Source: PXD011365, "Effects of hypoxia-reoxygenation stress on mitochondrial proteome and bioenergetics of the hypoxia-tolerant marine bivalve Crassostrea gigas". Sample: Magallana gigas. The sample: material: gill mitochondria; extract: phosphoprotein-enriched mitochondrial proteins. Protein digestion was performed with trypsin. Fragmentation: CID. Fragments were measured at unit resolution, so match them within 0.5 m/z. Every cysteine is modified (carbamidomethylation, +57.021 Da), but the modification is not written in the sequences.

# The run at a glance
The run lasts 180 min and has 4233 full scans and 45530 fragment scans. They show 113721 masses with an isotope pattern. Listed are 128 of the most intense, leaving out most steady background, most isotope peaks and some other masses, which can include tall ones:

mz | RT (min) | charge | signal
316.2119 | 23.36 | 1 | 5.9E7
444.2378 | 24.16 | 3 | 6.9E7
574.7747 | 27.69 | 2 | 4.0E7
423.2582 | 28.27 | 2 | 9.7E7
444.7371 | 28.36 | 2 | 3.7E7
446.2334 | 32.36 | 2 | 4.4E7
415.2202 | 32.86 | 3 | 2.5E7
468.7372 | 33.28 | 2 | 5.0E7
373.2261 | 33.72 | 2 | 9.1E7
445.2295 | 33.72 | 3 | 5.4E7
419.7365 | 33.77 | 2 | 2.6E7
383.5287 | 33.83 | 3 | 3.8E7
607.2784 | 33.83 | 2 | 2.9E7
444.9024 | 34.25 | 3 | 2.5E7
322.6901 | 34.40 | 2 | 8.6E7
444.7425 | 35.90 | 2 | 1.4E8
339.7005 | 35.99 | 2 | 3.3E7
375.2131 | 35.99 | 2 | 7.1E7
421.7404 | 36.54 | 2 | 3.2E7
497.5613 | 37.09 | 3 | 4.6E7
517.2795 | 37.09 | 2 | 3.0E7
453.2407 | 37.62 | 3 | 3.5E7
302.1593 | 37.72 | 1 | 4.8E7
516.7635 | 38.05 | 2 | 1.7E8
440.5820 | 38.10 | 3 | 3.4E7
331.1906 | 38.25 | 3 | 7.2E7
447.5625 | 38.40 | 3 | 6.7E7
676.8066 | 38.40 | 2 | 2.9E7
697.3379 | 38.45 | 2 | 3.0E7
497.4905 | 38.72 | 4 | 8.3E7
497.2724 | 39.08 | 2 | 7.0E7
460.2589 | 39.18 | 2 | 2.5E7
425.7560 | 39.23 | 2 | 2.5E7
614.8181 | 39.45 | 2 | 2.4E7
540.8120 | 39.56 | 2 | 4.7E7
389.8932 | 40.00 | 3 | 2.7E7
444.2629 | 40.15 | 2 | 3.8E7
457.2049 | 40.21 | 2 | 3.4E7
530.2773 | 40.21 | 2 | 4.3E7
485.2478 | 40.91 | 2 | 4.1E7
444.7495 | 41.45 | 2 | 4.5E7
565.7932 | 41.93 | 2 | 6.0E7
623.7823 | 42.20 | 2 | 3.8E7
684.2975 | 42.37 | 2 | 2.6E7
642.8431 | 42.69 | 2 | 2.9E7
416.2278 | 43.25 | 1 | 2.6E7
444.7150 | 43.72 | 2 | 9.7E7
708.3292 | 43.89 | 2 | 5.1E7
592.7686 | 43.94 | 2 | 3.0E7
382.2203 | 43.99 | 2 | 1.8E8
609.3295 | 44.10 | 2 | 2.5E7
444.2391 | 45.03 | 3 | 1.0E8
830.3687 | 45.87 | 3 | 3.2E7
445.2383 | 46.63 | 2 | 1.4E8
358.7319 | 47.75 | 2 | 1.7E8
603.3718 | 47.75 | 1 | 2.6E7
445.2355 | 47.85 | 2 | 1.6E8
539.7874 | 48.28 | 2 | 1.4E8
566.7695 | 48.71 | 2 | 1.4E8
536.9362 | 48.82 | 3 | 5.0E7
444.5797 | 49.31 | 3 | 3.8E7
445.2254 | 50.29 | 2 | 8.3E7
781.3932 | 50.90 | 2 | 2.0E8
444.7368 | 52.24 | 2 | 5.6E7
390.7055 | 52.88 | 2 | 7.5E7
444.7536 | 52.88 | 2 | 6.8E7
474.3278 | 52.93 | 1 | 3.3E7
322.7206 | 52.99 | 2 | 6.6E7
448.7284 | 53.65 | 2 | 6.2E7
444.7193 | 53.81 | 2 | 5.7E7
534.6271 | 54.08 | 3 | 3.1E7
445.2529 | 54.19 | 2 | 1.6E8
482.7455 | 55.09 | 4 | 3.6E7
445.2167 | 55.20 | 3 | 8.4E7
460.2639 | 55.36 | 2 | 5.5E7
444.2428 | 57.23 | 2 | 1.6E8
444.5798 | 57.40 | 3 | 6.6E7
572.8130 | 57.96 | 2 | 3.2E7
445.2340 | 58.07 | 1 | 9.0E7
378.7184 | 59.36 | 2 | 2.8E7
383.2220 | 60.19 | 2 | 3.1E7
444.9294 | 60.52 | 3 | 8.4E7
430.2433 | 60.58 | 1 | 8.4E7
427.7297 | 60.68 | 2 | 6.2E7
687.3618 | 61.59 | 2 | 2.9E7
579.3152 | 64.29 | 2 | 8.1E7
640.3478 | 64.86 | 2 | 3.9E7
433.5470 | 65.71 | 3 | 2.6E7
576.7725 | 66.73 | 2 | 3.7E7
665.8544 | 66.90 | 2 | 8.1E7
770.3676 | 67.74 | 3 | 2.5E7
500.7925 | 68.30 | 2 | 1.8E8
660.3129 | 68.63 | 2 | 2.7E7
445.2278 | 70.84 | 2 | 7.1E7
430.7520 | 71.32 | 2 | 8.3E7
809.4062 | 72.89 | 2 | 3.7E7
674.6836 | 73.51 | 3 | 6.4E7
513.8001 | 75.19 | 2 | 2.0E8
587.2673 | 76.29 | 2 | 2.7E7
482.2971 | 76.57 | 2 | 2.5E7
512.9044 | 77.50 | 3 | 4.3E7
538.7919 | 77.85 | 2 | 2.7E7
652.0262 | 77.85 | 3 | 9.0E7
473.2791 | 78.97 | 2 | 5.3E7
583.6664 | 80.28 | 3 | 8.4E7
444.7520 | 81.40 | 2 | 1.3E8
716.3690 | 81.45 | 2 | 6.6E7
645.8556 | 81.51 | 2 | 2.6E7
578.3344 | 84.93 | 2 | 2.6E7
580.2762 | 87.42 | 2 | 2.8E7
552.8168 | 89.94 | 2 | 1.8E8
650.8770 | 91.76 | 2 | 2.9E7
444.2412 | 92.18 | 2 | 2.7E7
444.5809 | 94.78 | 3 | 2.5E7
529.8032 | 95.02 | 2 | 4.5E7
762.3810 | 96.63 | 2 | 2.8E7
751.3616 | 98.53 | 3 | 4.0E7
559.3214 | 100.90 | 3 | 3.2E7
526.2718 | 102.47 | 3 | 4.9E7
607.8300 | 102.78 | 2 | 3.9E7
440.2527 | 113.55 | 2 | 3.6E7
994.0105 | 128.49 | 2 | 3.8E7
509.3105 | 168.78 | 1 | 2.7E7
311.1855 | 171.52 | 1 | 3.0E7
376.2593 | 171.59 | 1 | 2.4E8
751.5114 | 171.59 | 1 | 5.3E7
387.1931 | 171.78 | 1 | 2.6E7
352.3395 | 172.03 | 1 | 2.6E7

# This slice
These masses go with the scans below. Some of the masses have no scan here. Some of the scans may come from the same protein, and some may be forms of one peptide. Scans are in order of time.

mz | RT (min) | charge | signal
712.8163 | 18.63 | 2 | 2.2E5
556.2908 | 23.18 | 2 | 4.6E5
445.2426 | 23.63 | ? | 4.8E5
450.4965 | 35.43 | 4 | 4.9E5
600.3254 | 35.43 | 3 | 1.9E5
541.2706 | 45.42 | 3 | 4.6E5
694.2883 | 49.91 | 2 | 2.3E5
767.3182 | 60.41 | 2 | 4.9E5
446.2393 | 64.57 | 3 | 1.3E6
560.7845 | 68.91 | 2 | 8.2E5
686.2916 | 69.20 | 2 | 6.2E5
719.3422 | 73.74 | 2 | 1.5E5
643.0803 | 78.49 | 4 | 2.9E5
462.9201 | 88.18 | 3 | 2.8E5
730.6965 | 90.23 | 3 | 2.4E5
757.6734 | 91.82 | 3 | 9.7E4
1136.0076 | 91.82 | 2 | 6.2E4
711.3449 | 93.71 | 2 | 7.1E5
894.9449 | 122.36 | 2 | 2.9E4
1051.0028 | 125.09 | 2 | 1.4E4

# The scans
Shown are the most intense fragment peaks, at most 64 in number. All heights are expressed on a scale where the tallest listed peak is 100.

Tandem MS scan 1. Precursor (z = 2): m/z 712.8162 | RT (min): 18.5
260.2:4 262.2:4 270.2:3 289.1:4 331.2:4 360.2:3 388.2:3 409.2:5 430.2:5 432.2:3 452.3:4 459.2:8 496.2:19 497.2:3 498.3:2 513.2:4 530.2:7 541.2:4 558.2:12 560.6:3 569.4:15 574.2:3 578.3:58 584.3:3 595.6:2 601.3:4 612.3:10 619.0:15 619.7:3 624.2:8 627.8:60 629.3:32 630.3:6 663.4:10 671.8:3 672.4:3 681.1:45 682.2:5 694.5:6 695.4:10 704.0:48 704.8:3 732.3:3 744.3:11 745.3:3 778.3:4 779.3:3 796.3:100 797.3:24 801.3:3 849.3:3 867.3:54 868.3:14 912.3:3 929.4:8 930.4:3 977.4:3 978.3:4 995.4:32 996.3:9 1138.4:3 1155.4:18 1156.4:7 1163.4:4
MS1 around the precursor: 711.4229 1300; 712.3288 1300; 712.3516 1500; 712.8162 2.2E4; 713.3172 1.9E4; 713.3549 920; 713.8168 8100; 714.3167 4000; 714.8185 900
What each peak is: -
ID: unidentified

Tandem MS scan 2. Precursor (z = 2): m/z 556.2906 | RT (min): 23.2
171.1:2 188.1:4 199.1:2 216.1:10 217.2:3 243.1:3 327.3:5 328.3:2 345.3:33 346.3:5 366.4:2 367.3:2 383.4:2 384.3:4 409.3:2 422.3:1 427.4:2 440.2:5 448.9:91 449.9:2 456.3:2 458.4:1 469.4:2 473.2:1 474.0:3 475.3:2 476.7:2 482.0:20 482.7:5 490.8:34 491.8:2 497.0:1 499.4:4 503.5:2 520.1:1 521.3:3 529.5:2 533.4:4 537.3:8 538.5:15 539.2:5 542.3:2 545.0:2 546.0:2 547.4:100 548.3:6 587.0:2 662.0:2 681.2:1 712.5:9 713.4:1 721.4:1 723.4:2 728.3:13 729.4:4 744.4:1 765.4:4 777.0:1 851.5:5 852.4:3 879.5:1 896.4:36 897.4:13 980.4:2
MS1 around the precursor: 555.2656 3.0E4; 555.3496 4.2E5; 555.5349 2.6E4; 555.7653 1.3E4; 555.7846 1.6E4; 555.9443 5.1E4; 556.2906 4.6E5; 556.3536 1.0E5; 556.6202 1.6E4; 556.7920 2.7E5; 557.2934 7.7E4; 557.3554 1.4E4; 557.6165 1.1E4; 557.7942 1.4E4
What each peak is:
y6: 728.3
y8: 896.4
y8++: 448.9
b2: 216.1
b4: 384.3
b7: 723.4
b8: 851.5
b9: 980.4
b9++: 490.8
y2-H2O: 243.1
b2-NH3: 199.1
b4-NH3: 367.3
a2: 188.1
precursor-H2O++: 547.4
y6 isotope: 729.4
b8 isotope: 852.4
y8 isotope: 897.4
ID: NTPAPNKQEL
Assignment confidence: confident

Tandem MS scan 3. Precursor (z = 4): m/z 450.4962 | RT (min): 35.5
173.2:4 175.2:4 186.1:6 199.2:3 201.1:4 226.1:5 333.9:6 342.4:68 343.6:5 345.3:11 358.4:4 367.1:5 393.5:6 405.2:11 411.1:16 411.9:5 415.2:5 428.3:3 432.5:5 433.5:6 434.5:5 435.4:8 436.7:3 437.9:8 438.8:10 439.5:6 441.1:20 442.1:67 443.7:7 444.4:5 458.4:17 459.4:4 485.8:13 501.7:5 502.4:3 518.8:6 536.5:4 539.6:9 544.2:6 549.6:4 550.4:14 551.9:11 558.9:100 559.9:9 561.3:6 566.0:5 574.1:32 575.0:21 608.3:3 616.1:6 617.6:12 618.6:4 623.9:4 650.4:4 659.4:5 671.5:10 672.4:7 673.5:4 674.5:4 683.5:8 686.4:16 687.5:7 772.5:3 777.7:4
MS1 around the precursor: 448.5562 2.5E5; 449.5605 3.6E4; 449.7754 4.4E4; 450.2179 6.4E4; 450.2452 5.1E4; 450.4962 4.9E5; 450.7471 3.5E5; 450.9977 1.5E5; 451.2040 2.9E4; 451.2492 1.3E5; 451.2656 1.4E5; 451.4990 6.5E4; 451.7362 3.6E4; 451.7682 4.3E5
What each peak is:
y4: 458.4
y6: 683.5
y6++: 342.4
b7: 772.5
b10++: 558.9
b12++: 671.5
b15+++: 551.9
y3 or b3: 345.3
b8-H2O++ or b12-H2O+++: 442.1
y13+++ or b13+++: 485.8
y4 isotope: 459.4
ID: SKEGDRVETNPQLVVK
Assignment confidence: confident

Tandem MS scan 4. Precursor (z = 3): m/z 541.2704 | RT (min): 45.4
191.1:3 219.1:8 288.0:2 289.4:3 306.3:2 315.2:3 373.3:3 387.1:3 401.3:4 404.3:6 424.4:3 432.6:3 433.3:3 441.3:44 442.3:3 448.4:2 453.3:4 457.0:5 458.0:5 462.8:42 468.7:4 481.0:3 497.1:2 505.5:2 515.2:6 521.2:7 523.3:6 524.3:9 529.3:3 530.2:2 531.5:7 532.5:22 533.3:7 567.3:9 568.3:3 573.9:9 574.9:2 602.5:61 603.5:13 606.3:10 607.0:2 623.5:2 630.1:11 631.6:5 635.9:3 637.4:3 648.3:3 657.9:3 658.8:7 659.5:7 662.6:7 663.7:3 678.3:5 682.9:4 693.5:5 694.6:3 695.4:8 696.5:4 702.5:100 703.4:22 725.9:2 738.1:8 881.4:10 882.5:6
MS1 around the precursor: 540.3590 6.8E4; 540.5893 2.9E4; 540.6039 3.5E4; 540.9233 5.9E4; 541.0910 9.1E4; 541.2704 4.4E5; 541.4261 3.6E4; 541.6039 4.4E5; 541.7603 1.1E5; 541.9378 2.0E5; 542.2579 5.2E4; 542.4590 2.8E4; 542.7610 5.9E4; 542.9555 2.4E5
What each peak is:
y8++: 524.3
y9++: 573.9
y10++: 602.5
y12++: 702.5
y13++: 738.1
b2: 219.1
b3: 306.3
y12-H2O+++: 462.8
a2: 191.1
ID: FASIGVENTEENRR
Assignment confidence: confident

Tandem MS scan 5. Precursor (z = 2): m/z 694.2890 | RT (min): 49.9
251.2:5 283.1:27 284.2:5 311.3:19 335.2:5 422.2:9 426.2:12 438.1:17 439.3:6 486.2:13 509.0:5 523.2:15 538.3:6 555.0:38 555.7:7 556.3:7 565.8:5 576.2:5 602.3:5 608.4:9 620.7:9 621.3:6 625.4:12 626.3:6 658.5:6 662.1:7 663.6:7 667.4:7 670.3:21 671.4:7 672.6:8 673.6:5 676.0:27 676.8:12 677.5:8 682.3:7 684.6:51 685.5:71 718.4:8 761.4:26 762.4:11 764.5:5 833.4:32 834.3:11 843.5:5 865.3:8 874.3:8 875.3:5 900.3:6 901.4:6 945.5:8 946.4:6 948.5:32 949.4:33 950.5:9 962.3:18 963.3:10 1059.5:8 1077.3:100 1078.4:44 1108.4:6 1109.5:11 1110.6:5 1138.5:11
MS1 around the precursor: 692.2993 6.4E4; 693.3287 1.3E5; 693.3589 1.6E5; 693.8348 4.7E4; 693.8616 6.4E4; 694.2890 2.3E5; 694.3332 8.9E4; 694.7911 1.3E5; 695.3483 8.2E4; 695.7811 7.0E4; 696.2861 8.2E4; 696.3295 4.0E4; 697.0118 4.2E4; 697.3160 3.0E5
What each peak is:
y3: 335.2
y4: 422.2
y5: 523.2
y6: 670.3
y7: 833.4
y8: 962.3
y9: 1077.3
y10++: 620.7
b2: 311.3
b3: 426.2
b4: 555.0
b5: 718.4
b6: 865.3
y9-H2O: 1059.5
a2: 283.1
precursor-H2O++: 685.5
y6 isotope: 671.4
y7 isotope: 834.3
y8 isotope: 963.3
y9 isotope: 1078.4
ID: FYDEYM[+15.9949]TSTSK
Assignment confidence: confident

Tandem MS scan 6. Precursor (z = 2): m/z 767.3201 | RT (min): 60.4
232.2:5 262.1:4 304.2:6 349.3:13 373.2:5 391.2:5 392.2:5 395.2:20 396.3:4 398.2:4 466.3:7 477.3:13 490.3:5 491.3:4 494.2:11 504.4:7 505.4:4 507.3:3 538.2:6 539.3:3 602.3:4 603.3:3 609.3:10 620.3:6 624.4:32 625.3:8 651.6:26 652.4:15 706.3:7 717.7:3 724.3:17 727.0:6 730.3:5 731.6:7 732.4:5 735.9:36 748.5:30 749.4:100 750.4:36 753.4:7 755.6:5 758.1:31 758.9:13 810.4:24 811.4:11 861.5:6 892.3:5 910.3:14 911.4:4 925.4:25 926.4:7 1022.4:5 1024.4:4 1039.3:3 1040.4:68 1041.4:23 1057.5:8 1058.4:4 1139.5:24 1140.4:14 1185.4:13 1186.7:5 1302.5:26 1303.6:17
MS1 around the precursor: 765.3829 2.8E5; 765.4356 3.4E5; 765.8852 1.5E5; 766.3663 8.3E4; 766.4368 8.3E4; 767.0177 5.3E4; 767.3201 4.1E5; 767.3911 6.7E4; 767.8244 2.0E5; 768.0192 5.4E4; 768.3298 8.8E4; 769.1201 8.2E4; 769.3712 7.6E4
What each peak is:
y2: 262.1
y3: 349.3
y4: 477.3
y5: 624.4
y6: 753.4
y7: 810.4
y8: 925.4
y9: 1040.4
y10: 1139.5
y11: 1302.5
b2: 232.2
b3: 395.2
b4: 494.2
b5: 609.3
b6: 724.3
b8: 910.3
b9: 1057.5
b10: 1185.4
y9-H2O: 1022.4
b6-H2O: 706.3
b8-H2O: 892.3
b9-H2O: 1039.3
a4: 466.3
precursor-H2O++: 758.1
b3 isotope: 396.3
y5 isotope: 625.3
y7 isotope: 811.4
b8 isotope: 911.4
y8 isotope: 926.4
y9 isotope: 1041.4
b9 isotope: 1058.4
y10 isotope: 1140.4
y11 isotope: 1303.6
ID: ACYVDDGEFQSSR
Assignment confidence: confident

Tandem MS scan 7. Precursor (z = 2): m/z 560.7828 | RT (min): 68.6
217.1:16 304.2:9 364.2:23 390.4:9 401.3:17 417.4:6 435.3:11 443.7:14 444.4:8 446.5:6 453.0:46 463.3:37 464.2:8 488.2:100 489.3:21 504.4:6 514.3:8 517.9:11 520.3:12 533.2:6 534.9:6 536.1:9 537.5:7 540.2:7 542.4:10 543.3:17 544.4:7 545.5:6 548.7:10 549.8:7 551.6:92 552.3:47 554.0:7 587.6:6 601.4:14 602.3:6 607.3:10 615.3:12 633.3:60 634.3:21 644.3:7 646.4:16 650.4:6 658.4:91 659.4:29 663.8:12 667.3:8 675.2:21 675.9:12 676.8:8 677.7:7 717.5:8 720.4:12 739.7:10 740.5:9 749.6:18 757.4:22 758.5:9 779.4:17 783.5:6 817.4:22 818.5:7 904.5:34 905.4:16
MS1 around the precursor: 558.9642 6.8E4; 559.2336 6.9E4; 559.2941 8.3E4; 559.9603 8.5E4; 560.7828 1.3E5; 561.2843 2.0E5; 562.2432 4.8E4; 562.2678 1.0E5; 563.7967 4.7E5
What each peak is:
y2: 304.2
y3: 401.3
y4: 488.2
y5: 601.4
y6: 658.4
y7: 757.4
y8: 904.5
y8++: 453.0
b2: 217.1
b3: 364.2
b4: 463.3
b5: 520.3
b6: 633.3
b7: 720.4
b8: 817.4
b6-H2O: 615.3
a4: 435.3
precursor-H2O++: 551.6
b4 isotope: 464.2
y4 isotope: 489.3
y5 isotope: 602.3
b6 isotope: 634.3
y6 isotope: 659.4
y7 isotope: 758.5
b8 isotope: 818.5
y8 isotope: 905.4
ID: TDFVGISPER
Assignment confidence: confident

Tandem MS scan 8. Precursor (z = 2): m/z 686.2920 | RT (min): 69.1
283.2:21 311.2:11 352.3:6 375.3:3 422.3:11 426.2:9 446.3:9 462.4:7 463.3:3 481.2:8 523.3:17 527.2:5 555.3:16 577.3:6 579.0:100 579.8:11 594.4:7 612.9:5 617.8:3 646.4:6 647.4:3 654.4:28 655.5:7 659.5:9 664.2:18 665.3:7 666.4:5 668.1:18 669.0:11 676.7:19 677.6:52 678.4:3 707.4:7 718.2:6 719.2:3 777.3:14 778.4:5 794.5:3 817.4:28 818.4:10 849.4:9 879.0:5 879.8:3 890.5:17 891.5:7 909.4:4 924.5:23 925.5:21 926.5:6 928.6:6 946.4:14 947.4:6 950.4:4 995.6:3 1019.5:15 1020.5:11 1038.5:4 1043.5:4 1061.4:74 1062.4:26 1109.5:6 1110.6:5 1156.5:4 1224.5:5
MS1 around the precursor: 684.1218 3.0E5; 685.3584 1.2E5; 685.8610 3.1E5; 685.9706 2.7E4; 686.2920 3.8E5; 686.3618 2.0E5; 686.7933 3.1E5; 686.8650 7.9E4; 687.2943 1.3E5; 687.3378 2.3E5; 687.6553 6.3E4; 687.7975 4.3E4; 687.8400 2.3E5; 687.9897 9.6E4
Compared with scan 5, this peptide measures about 15.99 Da lighter. The peaks in common include that scan's b2, b3, b4, b5, y4 and y5. Shifted by that mass: that scan's b6 to 849.4, y6 to 654.4, y7 to 817.4, y8 to 946.4, y9 to 1061.4.
What each peak is:
y4: 422.3
y5: 523.3
y6: 654.4
y7: 817.4
y8: 946.4
y9: 1061.4
y10: 1224.5
y10++: 612.9
b2: 311.2
b3: 426.2
b4: 555.3
b5: 718.2
b6: 849.4
b7: 950.4
y8-H2O: 928.6
y9-H2O: 1043.5
b8-H2O: 1019.5
a2: 283.2
a4: 527.2
precursor-H2O++: 677.6
y6 isotope: 655.5
b5 isotope: 719.2
y7 isotope: 818.4
y8 isotope: 947.4
b8-H2O isotope: 1020.5
y9 isotope: 1062.4
ID: FYDEYMTSTSK
Assignment confidence: confident

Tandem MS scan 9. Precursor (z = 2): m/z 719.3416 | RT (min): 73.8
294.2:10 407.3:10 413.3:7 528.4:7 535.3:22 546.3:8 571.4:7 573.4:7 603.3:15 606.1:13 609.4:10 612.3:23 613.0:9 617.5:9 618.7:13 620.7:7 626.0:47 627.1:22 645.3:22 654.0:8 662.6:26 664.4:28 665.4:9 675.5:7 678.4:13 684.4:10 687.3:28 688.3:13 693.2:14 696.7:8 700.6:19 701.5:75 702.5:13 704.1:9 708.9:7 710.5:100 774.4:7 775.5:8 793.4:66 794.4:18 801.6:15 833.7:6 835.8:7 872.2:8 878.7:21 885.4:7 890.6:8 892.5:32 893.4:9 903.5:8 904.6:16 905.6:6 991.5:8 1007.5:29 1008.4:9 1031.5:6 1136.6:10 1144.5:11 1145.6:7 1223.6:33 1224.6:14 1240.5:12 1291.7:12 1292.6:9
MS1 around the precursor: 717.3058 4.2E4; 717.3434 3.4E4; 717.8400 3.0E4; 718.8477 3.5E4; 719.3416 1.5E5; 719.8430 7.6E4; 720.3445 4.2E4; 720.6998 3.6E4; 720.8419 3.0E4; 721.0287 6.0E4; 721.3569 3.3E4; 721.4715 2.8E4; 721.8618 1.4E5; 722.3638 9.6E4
What each peak is:
y2: 294.2
y3: 407.3
y4: 535.3
y5: 664.4
y6: 793.4
y7: 892.5
y8: 1007.5
y9: 1136.6
y10: 1223.6
y10++: 612.3
b5: 546.3
b6: 645.3
b7: 774.4
b8: 903.5
b9: 1031.5
b10: 1144.5
b11: 1291.7
b4-H2O: 413.3
b5-H2O: 528.4
b8-H2O: 885.4
precursor-H2O++: 710.5
y5 isotope: 665.4
y6 isotope: 794.4
y7 isotope: 893.4
y8 isotope: 1008.4
b10 isotope: 1145.6
y10 isotope: 1224.6
b11 isotope: 1292.6
ID: LTSEDVEEQIM[+15.9949]K
Assignment confidence: confident

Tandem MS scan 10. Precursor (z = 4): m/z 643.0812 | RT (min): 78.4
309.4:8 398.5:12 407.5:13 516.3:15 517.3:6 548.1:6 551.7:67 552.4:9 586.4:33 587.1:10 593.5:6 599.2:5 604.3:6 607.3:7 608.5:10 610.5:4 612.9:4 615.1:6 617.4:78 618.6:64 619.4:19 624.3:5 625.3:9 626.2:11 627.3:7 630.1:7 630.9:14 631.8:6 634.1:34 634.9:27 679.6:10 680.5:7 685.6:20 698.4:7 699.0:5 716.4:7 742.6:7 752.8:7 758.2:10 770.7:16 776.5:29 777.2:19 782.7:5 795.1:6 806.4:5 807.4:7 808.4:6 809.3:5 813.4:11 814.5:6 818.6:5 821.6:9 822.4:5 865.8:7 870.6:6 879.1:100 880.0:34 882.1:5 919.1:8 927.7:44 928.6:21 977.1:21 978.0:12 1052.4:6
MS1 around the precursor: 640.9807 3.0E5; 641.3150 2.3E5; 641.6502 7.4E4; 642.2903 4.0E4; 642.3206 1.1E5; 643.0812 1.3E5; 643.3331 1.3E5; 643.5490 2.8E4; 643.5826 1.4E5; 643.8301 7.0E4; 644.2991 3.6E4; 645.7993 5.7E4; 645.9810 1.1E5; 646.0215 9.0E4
What each peak is:
y5: 516.3
y6: 617.4
y7: 716.4
y8: 813.4
y8++: 407.5
y21+++: 776.5
b14++: 821.6
b15++: 879.1
b15+++: 586.4
b16++: 927.7
b16+++: 618.6
b17++: 977.1
b18+++: 685.6
y5 isotope: 517.3
y8 isotope: 814.5
ID: NQAQNIILHEHEDVDPVTGLAQK
Assignment confidence: confident

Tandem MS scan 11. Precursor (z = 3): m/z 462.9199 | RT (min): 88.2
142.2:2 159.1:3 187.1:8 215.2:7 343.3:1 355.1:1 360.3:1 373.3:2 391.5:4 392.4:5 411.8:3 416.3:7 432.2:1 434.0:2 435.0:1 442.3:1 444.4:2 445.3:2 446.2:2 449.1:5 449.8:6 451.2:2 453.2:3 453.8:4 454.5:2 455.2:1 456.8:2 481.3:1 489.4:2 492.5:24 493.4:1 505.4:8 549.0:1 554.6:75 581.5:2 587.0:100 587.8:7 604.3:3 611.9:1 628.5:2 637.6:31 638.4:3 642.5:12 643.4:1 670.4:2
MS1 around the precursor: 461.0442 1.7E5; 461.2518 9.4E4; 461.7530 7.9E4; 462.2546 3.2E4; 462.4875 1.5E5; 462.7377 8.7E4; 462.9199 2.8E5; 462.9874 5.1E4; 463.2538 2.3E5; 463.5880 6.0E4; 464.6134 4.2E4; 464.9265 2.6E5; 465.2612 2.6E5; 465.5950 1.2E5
What each peak is:
y8++: 449.1
y9++: 505.4
y10++: 587.0
y11++: 637.6
b2: 215.2
a2: 187.1
ID: ITYLDAMHVPVK
Assignment confidence: confident

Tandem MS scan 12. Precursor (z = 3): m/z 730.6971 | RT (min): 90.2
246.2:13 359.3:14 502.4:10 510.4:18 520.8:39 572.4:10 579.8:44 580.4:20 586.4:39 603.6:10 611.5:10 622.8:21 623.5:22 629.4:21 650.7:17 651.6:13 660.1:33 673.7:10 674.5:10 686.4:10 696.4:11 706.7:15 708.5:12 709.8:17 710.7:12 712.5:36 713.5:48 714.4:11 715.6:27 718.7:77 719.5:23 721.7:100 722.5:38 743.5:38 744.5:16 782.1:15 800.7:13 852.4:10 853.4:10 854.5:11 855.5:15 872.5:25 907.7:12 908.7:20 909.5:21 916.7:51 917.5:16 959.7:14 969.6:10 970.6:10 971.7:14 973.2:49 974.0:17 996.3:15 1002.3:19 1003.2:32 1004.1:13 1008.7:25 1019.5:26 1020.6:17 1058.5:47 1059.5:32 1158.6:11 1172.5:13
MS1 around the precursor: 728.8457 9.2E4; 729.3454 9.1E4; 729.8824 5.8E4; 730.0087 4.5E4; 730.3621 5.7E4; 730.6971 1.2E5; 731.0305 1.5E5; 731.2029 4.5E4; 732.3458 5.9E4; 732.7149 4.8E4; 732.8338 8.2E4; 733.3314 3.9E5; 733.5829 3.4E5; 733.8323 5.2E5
What each peak is:
y2: 246.2
y3: 359.3
y5: 572.4
y6: 629.4
y7: 743.5
y8: 872.5
y9: 1019.5
y9++: 510.4
y11++: 611.5
b9: 969.6
b10++: 520.8
b11++: 586.4
b12++: 660.1
b17++: 916.7
b18++: 973.2
b19++: 1008.7
y8-H2O: 854.5
y8-NH3: 855.5
b13-H2O++: 715.6
y7 isotope: 744.5
y9 isotope: 1020.6
ID: IGAHTPTYQAMFENGNVLAR
Assignment confidence: confident

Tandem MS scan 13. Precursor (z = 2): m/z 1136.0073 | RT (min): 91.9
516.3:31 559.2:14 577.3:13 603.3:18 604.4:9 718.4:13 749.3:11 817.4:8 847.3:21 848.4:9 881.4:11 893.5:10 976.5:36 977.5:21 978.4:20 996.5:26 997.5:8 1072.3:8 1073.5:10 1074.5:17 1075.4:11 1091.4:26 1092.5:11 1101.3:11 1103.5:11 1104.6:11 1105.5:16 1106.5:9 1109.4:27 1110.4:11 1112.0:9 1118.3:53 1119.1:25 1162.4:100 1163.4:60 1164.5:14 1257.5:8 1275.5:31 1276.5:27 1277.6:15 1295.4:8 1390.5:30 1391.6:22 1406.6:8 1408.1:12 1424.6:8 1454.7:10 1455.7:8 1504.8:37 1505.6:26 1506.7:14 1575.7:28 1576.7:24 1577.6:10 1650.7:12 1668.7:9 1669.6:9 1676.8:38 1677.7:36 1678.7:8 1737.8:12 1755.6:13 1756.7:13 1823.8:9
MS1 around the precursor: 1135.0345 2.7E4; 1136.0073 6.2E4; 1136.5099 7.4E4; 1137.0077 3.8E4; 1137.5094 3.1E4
What each peak is:
y4: 516.3
y5: 603.3
y6: 718.4
y7: 847.3
y8: 976.5
y9: 1105.5
y10: 1162.4
y11: 1275.5
y12: 1390.5
y13: 1504.8
y14: 1575.7
y15: 1676.8
y16: 1823.8
b9: 881.4
b10: 996.5
b11: 1109.4
b13: 1295.4
b14: 1424.6
b16: 1668.7
b17: 1755.6
y11-H2O: 1257.5
b6-H2O: 577.3
b8-H2O: 749.3
b11-H2O: 1091.4
b14-H2O: 1406.6
b16-H2O: 1650.7
b17-H2O: 1737.8
y7 isotope: 848.4
y8 isotope: 977.5
b10 isotope: 997.5
b11-H2O isotope: 1092.5
y9 isotope: 1106.5
b11 isotope: 1110.4
y10 isotope: 1163.4
y11 isotope: 1276.5
y12 isotope: 1391.6
y13 isotope: 1505.6
y14 isotope: 1576.7
b16 isotope: 1669.6
y15 isotope: 1677.7
b17 isotope: 1756.7
ID: SGTTTFTANDIGEEEDSPMIR
Assignment confidence: confident

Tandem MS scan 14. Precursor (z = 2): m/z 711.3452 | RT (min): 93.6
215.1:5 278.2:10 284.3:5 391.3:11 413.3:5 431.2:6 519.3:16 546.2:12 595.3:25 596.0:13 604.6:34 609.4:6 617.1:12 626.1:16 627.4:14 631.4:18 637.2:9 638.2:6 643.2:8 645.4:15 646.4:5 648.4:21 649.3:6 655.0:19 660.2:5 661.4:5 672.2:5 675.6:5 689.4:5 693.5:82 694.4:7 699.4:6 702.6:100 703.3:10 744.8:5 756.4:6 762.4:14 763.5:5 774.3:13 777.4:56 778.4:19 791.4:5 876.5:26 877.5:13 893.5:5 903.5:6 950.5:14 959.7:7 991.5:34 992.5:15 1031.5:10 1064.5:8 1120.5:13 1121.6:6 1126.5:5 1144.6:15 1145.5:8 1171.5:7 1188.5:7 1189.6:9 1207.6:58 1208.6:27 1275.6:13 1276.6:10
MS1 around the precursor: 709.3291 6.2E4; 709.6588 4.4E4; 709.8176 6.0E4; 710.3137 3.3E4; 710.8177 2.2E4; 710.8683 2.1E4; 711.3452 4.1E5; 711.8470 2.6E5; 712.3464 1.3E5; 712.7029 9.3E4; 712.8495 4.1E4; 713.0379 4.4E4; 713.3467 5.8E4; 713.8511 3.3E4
Compared with scan 9, this peptide measures about 15.99 Da lighter. Recurring here: that scan's b5, b6, b7, b8, b9 and b10. Shifted by that mass: scan 9's b11 to 1275.6, y2 to 278.2, y3 to 391.3, y4 to 519.3, y5 to 648.4.
What each peak is:
y2: 278.2
y3: 391.3
y4: 519.3
y5: 648.4
y6: 777.4
y7: 876.5
y8: 991.5
y9: 1120.5
y10: 1207.6
y10++: 604.6
y11++: 655.0
b2: 215.1
b4: 431.2
b5: 546.2
b6: 645.4
b7: 774.3
b8: 903.5
b9: 1031.5
b10: 1144.6
b11: 1275.6
y5-NH3: 631.4
y10-H2O: 1189.6
y10-H2O++: 595.3
b3-H2O: 284.3
b4-H2O: 413.3
b6-H2O: 627.4
b7-H2O: 756.4
b10-H2O: 1126.5
precursor-H2O++: 702.6
b6 isotope: 646.4
y5 isotope: 649.3
y6 isotope: 778.4
y7 isotope: 877.5
y8 isotope: 992.5
y9 isotope: 1121.6
b10 isotope: 1145.5
y10 isotope: 1208.6
b11 isotope: 1276.6
ID: LTSEDVEEQIMK
Assignment confidence: confident

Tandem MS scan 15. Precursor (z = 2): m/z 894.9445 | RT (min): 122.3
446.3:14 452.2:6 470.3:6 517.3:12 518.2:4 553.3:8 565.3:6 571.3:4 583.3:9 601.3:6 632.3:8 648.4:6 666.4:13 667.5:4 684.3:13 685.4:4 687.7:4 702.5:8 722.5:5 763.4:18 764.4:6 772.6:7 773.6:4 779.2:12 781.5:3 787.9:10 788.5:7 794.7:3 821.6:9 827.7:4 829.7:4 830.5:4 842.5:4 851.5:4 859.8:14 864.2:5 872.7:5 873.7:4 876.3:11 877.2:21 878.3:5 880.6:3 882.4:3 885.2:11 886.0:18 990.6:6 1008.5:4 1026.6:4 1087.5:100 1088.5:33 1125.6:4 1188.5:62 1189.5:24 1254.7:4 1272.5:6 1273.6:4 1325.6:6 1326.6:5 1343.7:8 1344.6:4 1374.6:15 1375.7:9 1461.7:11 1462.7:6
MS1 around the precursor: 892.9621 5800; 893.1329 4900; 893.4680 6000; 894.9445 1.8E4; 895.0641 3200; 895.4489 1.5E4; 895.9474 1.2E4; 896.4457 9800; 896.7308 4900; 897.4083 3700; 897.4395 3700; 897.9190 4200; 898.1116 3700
What each peak is:
y4: 446.3
y5: 517.3
y6: 632.3
y7: 763.4
y8: 876.3
y9: 990.6
y10: 1087.5
y11: 1188.5
y12: 1374.6
y13: 1461.7
y14++: 787.9
b5: 601.3
b6: 702.5
b9: 1026.6
b11: 1272.5
b12: 1343.7
b5-H2O: 583.3
b6-H2O: 684.3
b7-H2O: 781.5
b9-H2O: 1008.5
b11-H2O: 1254.7
b12-H2O: 1325.6
precursor-H2O++: 886.0
y5 isotope: 518.2
y7 isotope: 764.4
y10 isotope: 1088.5
y11 isotope: 1189.5
b11 isotope: 1273.6
b12 isotope: 1344.6
y12 isotope: 1375.7
y13 isotope: 1462.7
ID: ITLSWTPNIMDAPDSK
Assignment confidence: confident

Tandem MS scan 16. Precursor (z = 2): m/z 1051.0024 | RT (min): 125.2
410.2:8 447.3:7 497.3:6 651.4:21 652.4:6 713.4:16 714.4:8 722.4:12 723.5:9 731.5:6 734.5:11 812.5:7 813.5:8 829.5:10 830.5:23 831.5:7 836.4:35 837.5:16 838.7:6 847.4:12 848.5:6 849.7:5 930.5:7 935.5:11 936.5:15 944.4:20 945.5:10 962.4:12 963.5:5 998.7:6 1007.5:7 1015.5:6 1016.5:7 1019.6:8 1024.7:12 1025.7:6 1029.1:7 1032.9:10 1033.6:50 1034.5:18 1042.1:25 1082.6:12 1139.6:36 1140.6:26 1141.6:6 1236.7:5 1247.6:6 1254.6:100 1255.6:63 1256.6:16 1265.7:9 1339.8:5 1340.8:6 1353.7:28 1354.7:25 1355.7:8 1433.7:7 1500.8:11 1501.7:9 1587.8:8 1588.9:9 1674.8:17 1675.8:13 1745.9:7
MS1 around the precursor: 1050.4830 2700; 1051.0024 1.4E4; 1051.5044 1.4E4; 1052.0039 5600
What each peak is:
y4: 447.3
y6: 651.4
y7: 722.4
y8: 836.4
y9: 935.5
y10: 1082.6
y11: 1139.6
y12: 1254.6
y13: 1353.7
y14: 1500.8
y15: 1587.8
y16: 1674.8
y17: 1745.9
b8: 847.4
b9: 962.4
b10: 1019.6
b12: 1265.7
y12-H2O: 1236.7
b4-NH3: 410.2
b5-NH3: 497.3
b7-NH3: 731.5
b8-H2O: 829.5
b8-NH3: 830.5
b9-H2O: 944.4
b12-H2O: 1247.6
b14-NH3: 1433.7
precursor-H2O++: 1042.1
y6 isotope: 652.4
b8-NH3 isotope: 831.5
y8 isotope: 837.5
b8 isotope: 848.5
b9 isotope: 963.5
y11 isotope: 1140.6
y12 isotope: 1255.6
y13 isotope: 1354.7
y14 isotope: 1501.7
y15 isotope: 1588.9
y16 isotope: 1675.8
ID: QNLASSFVN[+0.9840]GFVNAGFGQDK
Assignment confidence: confident

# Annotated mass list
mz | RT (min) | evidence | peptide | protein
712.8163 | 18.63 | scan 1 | no label | -
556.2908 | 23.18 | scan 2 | NTPAPNKQEL | Plasma cell-induced resident endoplasmic reticulum protein (A0A8W8MFE8)
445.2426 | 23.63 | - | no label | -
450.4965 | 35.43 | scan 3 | SKEGDRVETNPQLVVK | Hypoxia up-regulated protein 1 (K1QBF7)
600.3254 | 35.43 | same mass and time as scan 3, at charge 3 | SKEGDRVETNPQLVVK | Hypoxia up-regulated protein 1 (K1QBF7)
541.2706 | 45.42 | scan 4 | FASIGVENTEENRR | Fructose-bisphosphate aldolase (A0A8W8MNT7)
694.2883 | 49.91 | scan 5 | FYDEYM[+15.9949]TSTSK | Dolichyl-diphosphooligosaccharide--protein glycosyltransferase subunit DAD1 (A0A8W8K2R5)
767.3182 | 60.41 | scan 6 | ACYVDDGEFQSSR | FAD-binding FR-type domain-containing protein (A0A8W8JC22)
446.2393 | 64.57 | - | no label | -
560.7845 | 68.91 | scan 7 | TDFVGISPER | Dolichyl-diphosphooligosaccharide--protein glycosyltransferase subunit DAD1 (A0A8W8K2R5)
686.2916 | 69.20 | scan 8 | FYDEYMTSTSK | Dolichyl-diphosphooligosaccharide--protein glycosyltransferase subunit DAD1 (A0A8W8K2R5)
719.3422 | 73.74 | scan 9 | LTSEDVEEQIM[+15.9949]K | Small ribosomal subunit protein uS15 (A0A8W8N791)
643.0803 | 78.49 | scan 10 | NQAQNIILHEHEDVDPVTGLAQK | FAD-binding FR-type domain-containing protein (A0A8W8JC22)
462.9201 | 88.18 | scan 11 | ITYLDAMHVPVK | Sortilin-related receptor (K1QXA9)
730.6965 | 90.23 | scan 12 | IGAHTPTYQAMFENGNVLAR | Fructose-bisphosphate aldolase (A0A8W8MNT7)
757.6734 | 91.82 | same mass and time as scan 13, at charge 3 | SGTTTFTANDIGEEEDSPMIR | Sortilin-related receptor (K1QXA9)
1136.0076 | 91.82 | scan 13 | SGTTTFTANDIGEEEDSPMIR | Sortilin-related receptor (K1QXA9)
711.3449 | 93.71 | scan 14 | LTSEDVEEQIMK | Small ribosomal subunit protein uS15 (A0A8W8N791)
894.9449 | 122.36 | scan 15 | ITLSWTPNIMDAPDSK | Sortilin-related receptor (K1QXA9)
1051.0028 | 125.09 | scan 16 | QNLASSFVN[+0.9840]GFVNAGFGQDK | 26S proteasome non-ATPase regulatory subunit 2 (K1PEY4)

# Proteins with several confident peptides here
- Scans 4 and 12: 2 peptides of Fructose-bisphosphate aldolase (A0A8W8MNT7, Magallana gigas). These scans cover residues 44-57 and 154-173 of its 363 residues.
- Scans 5, 7 and 8: 2 peptides of Dolichyl-diphosphooligosaccharide--protein glycosyltransferase subunit DAD1 (A0A8W8K2R5, Magallana gigas). These scans cover residues 26-36 and 97-106 of its 127 residues.
- Scans 6 and 10: 2 peptides of FAD-binding FR-type domain-containing protein (A0A8W8JC22, Magallana gigas). These scans cover residues 367-379 and 486-508 of its 568 residues.
- Scans 11, 13 and 15: 3 peptides of Sortilin-related receptor (CGI_10011205, K1QXA9, Magallana gigas). These scans cover residues 1620-1631, 1908-1923 and 2054-2074 of its 2085 residues.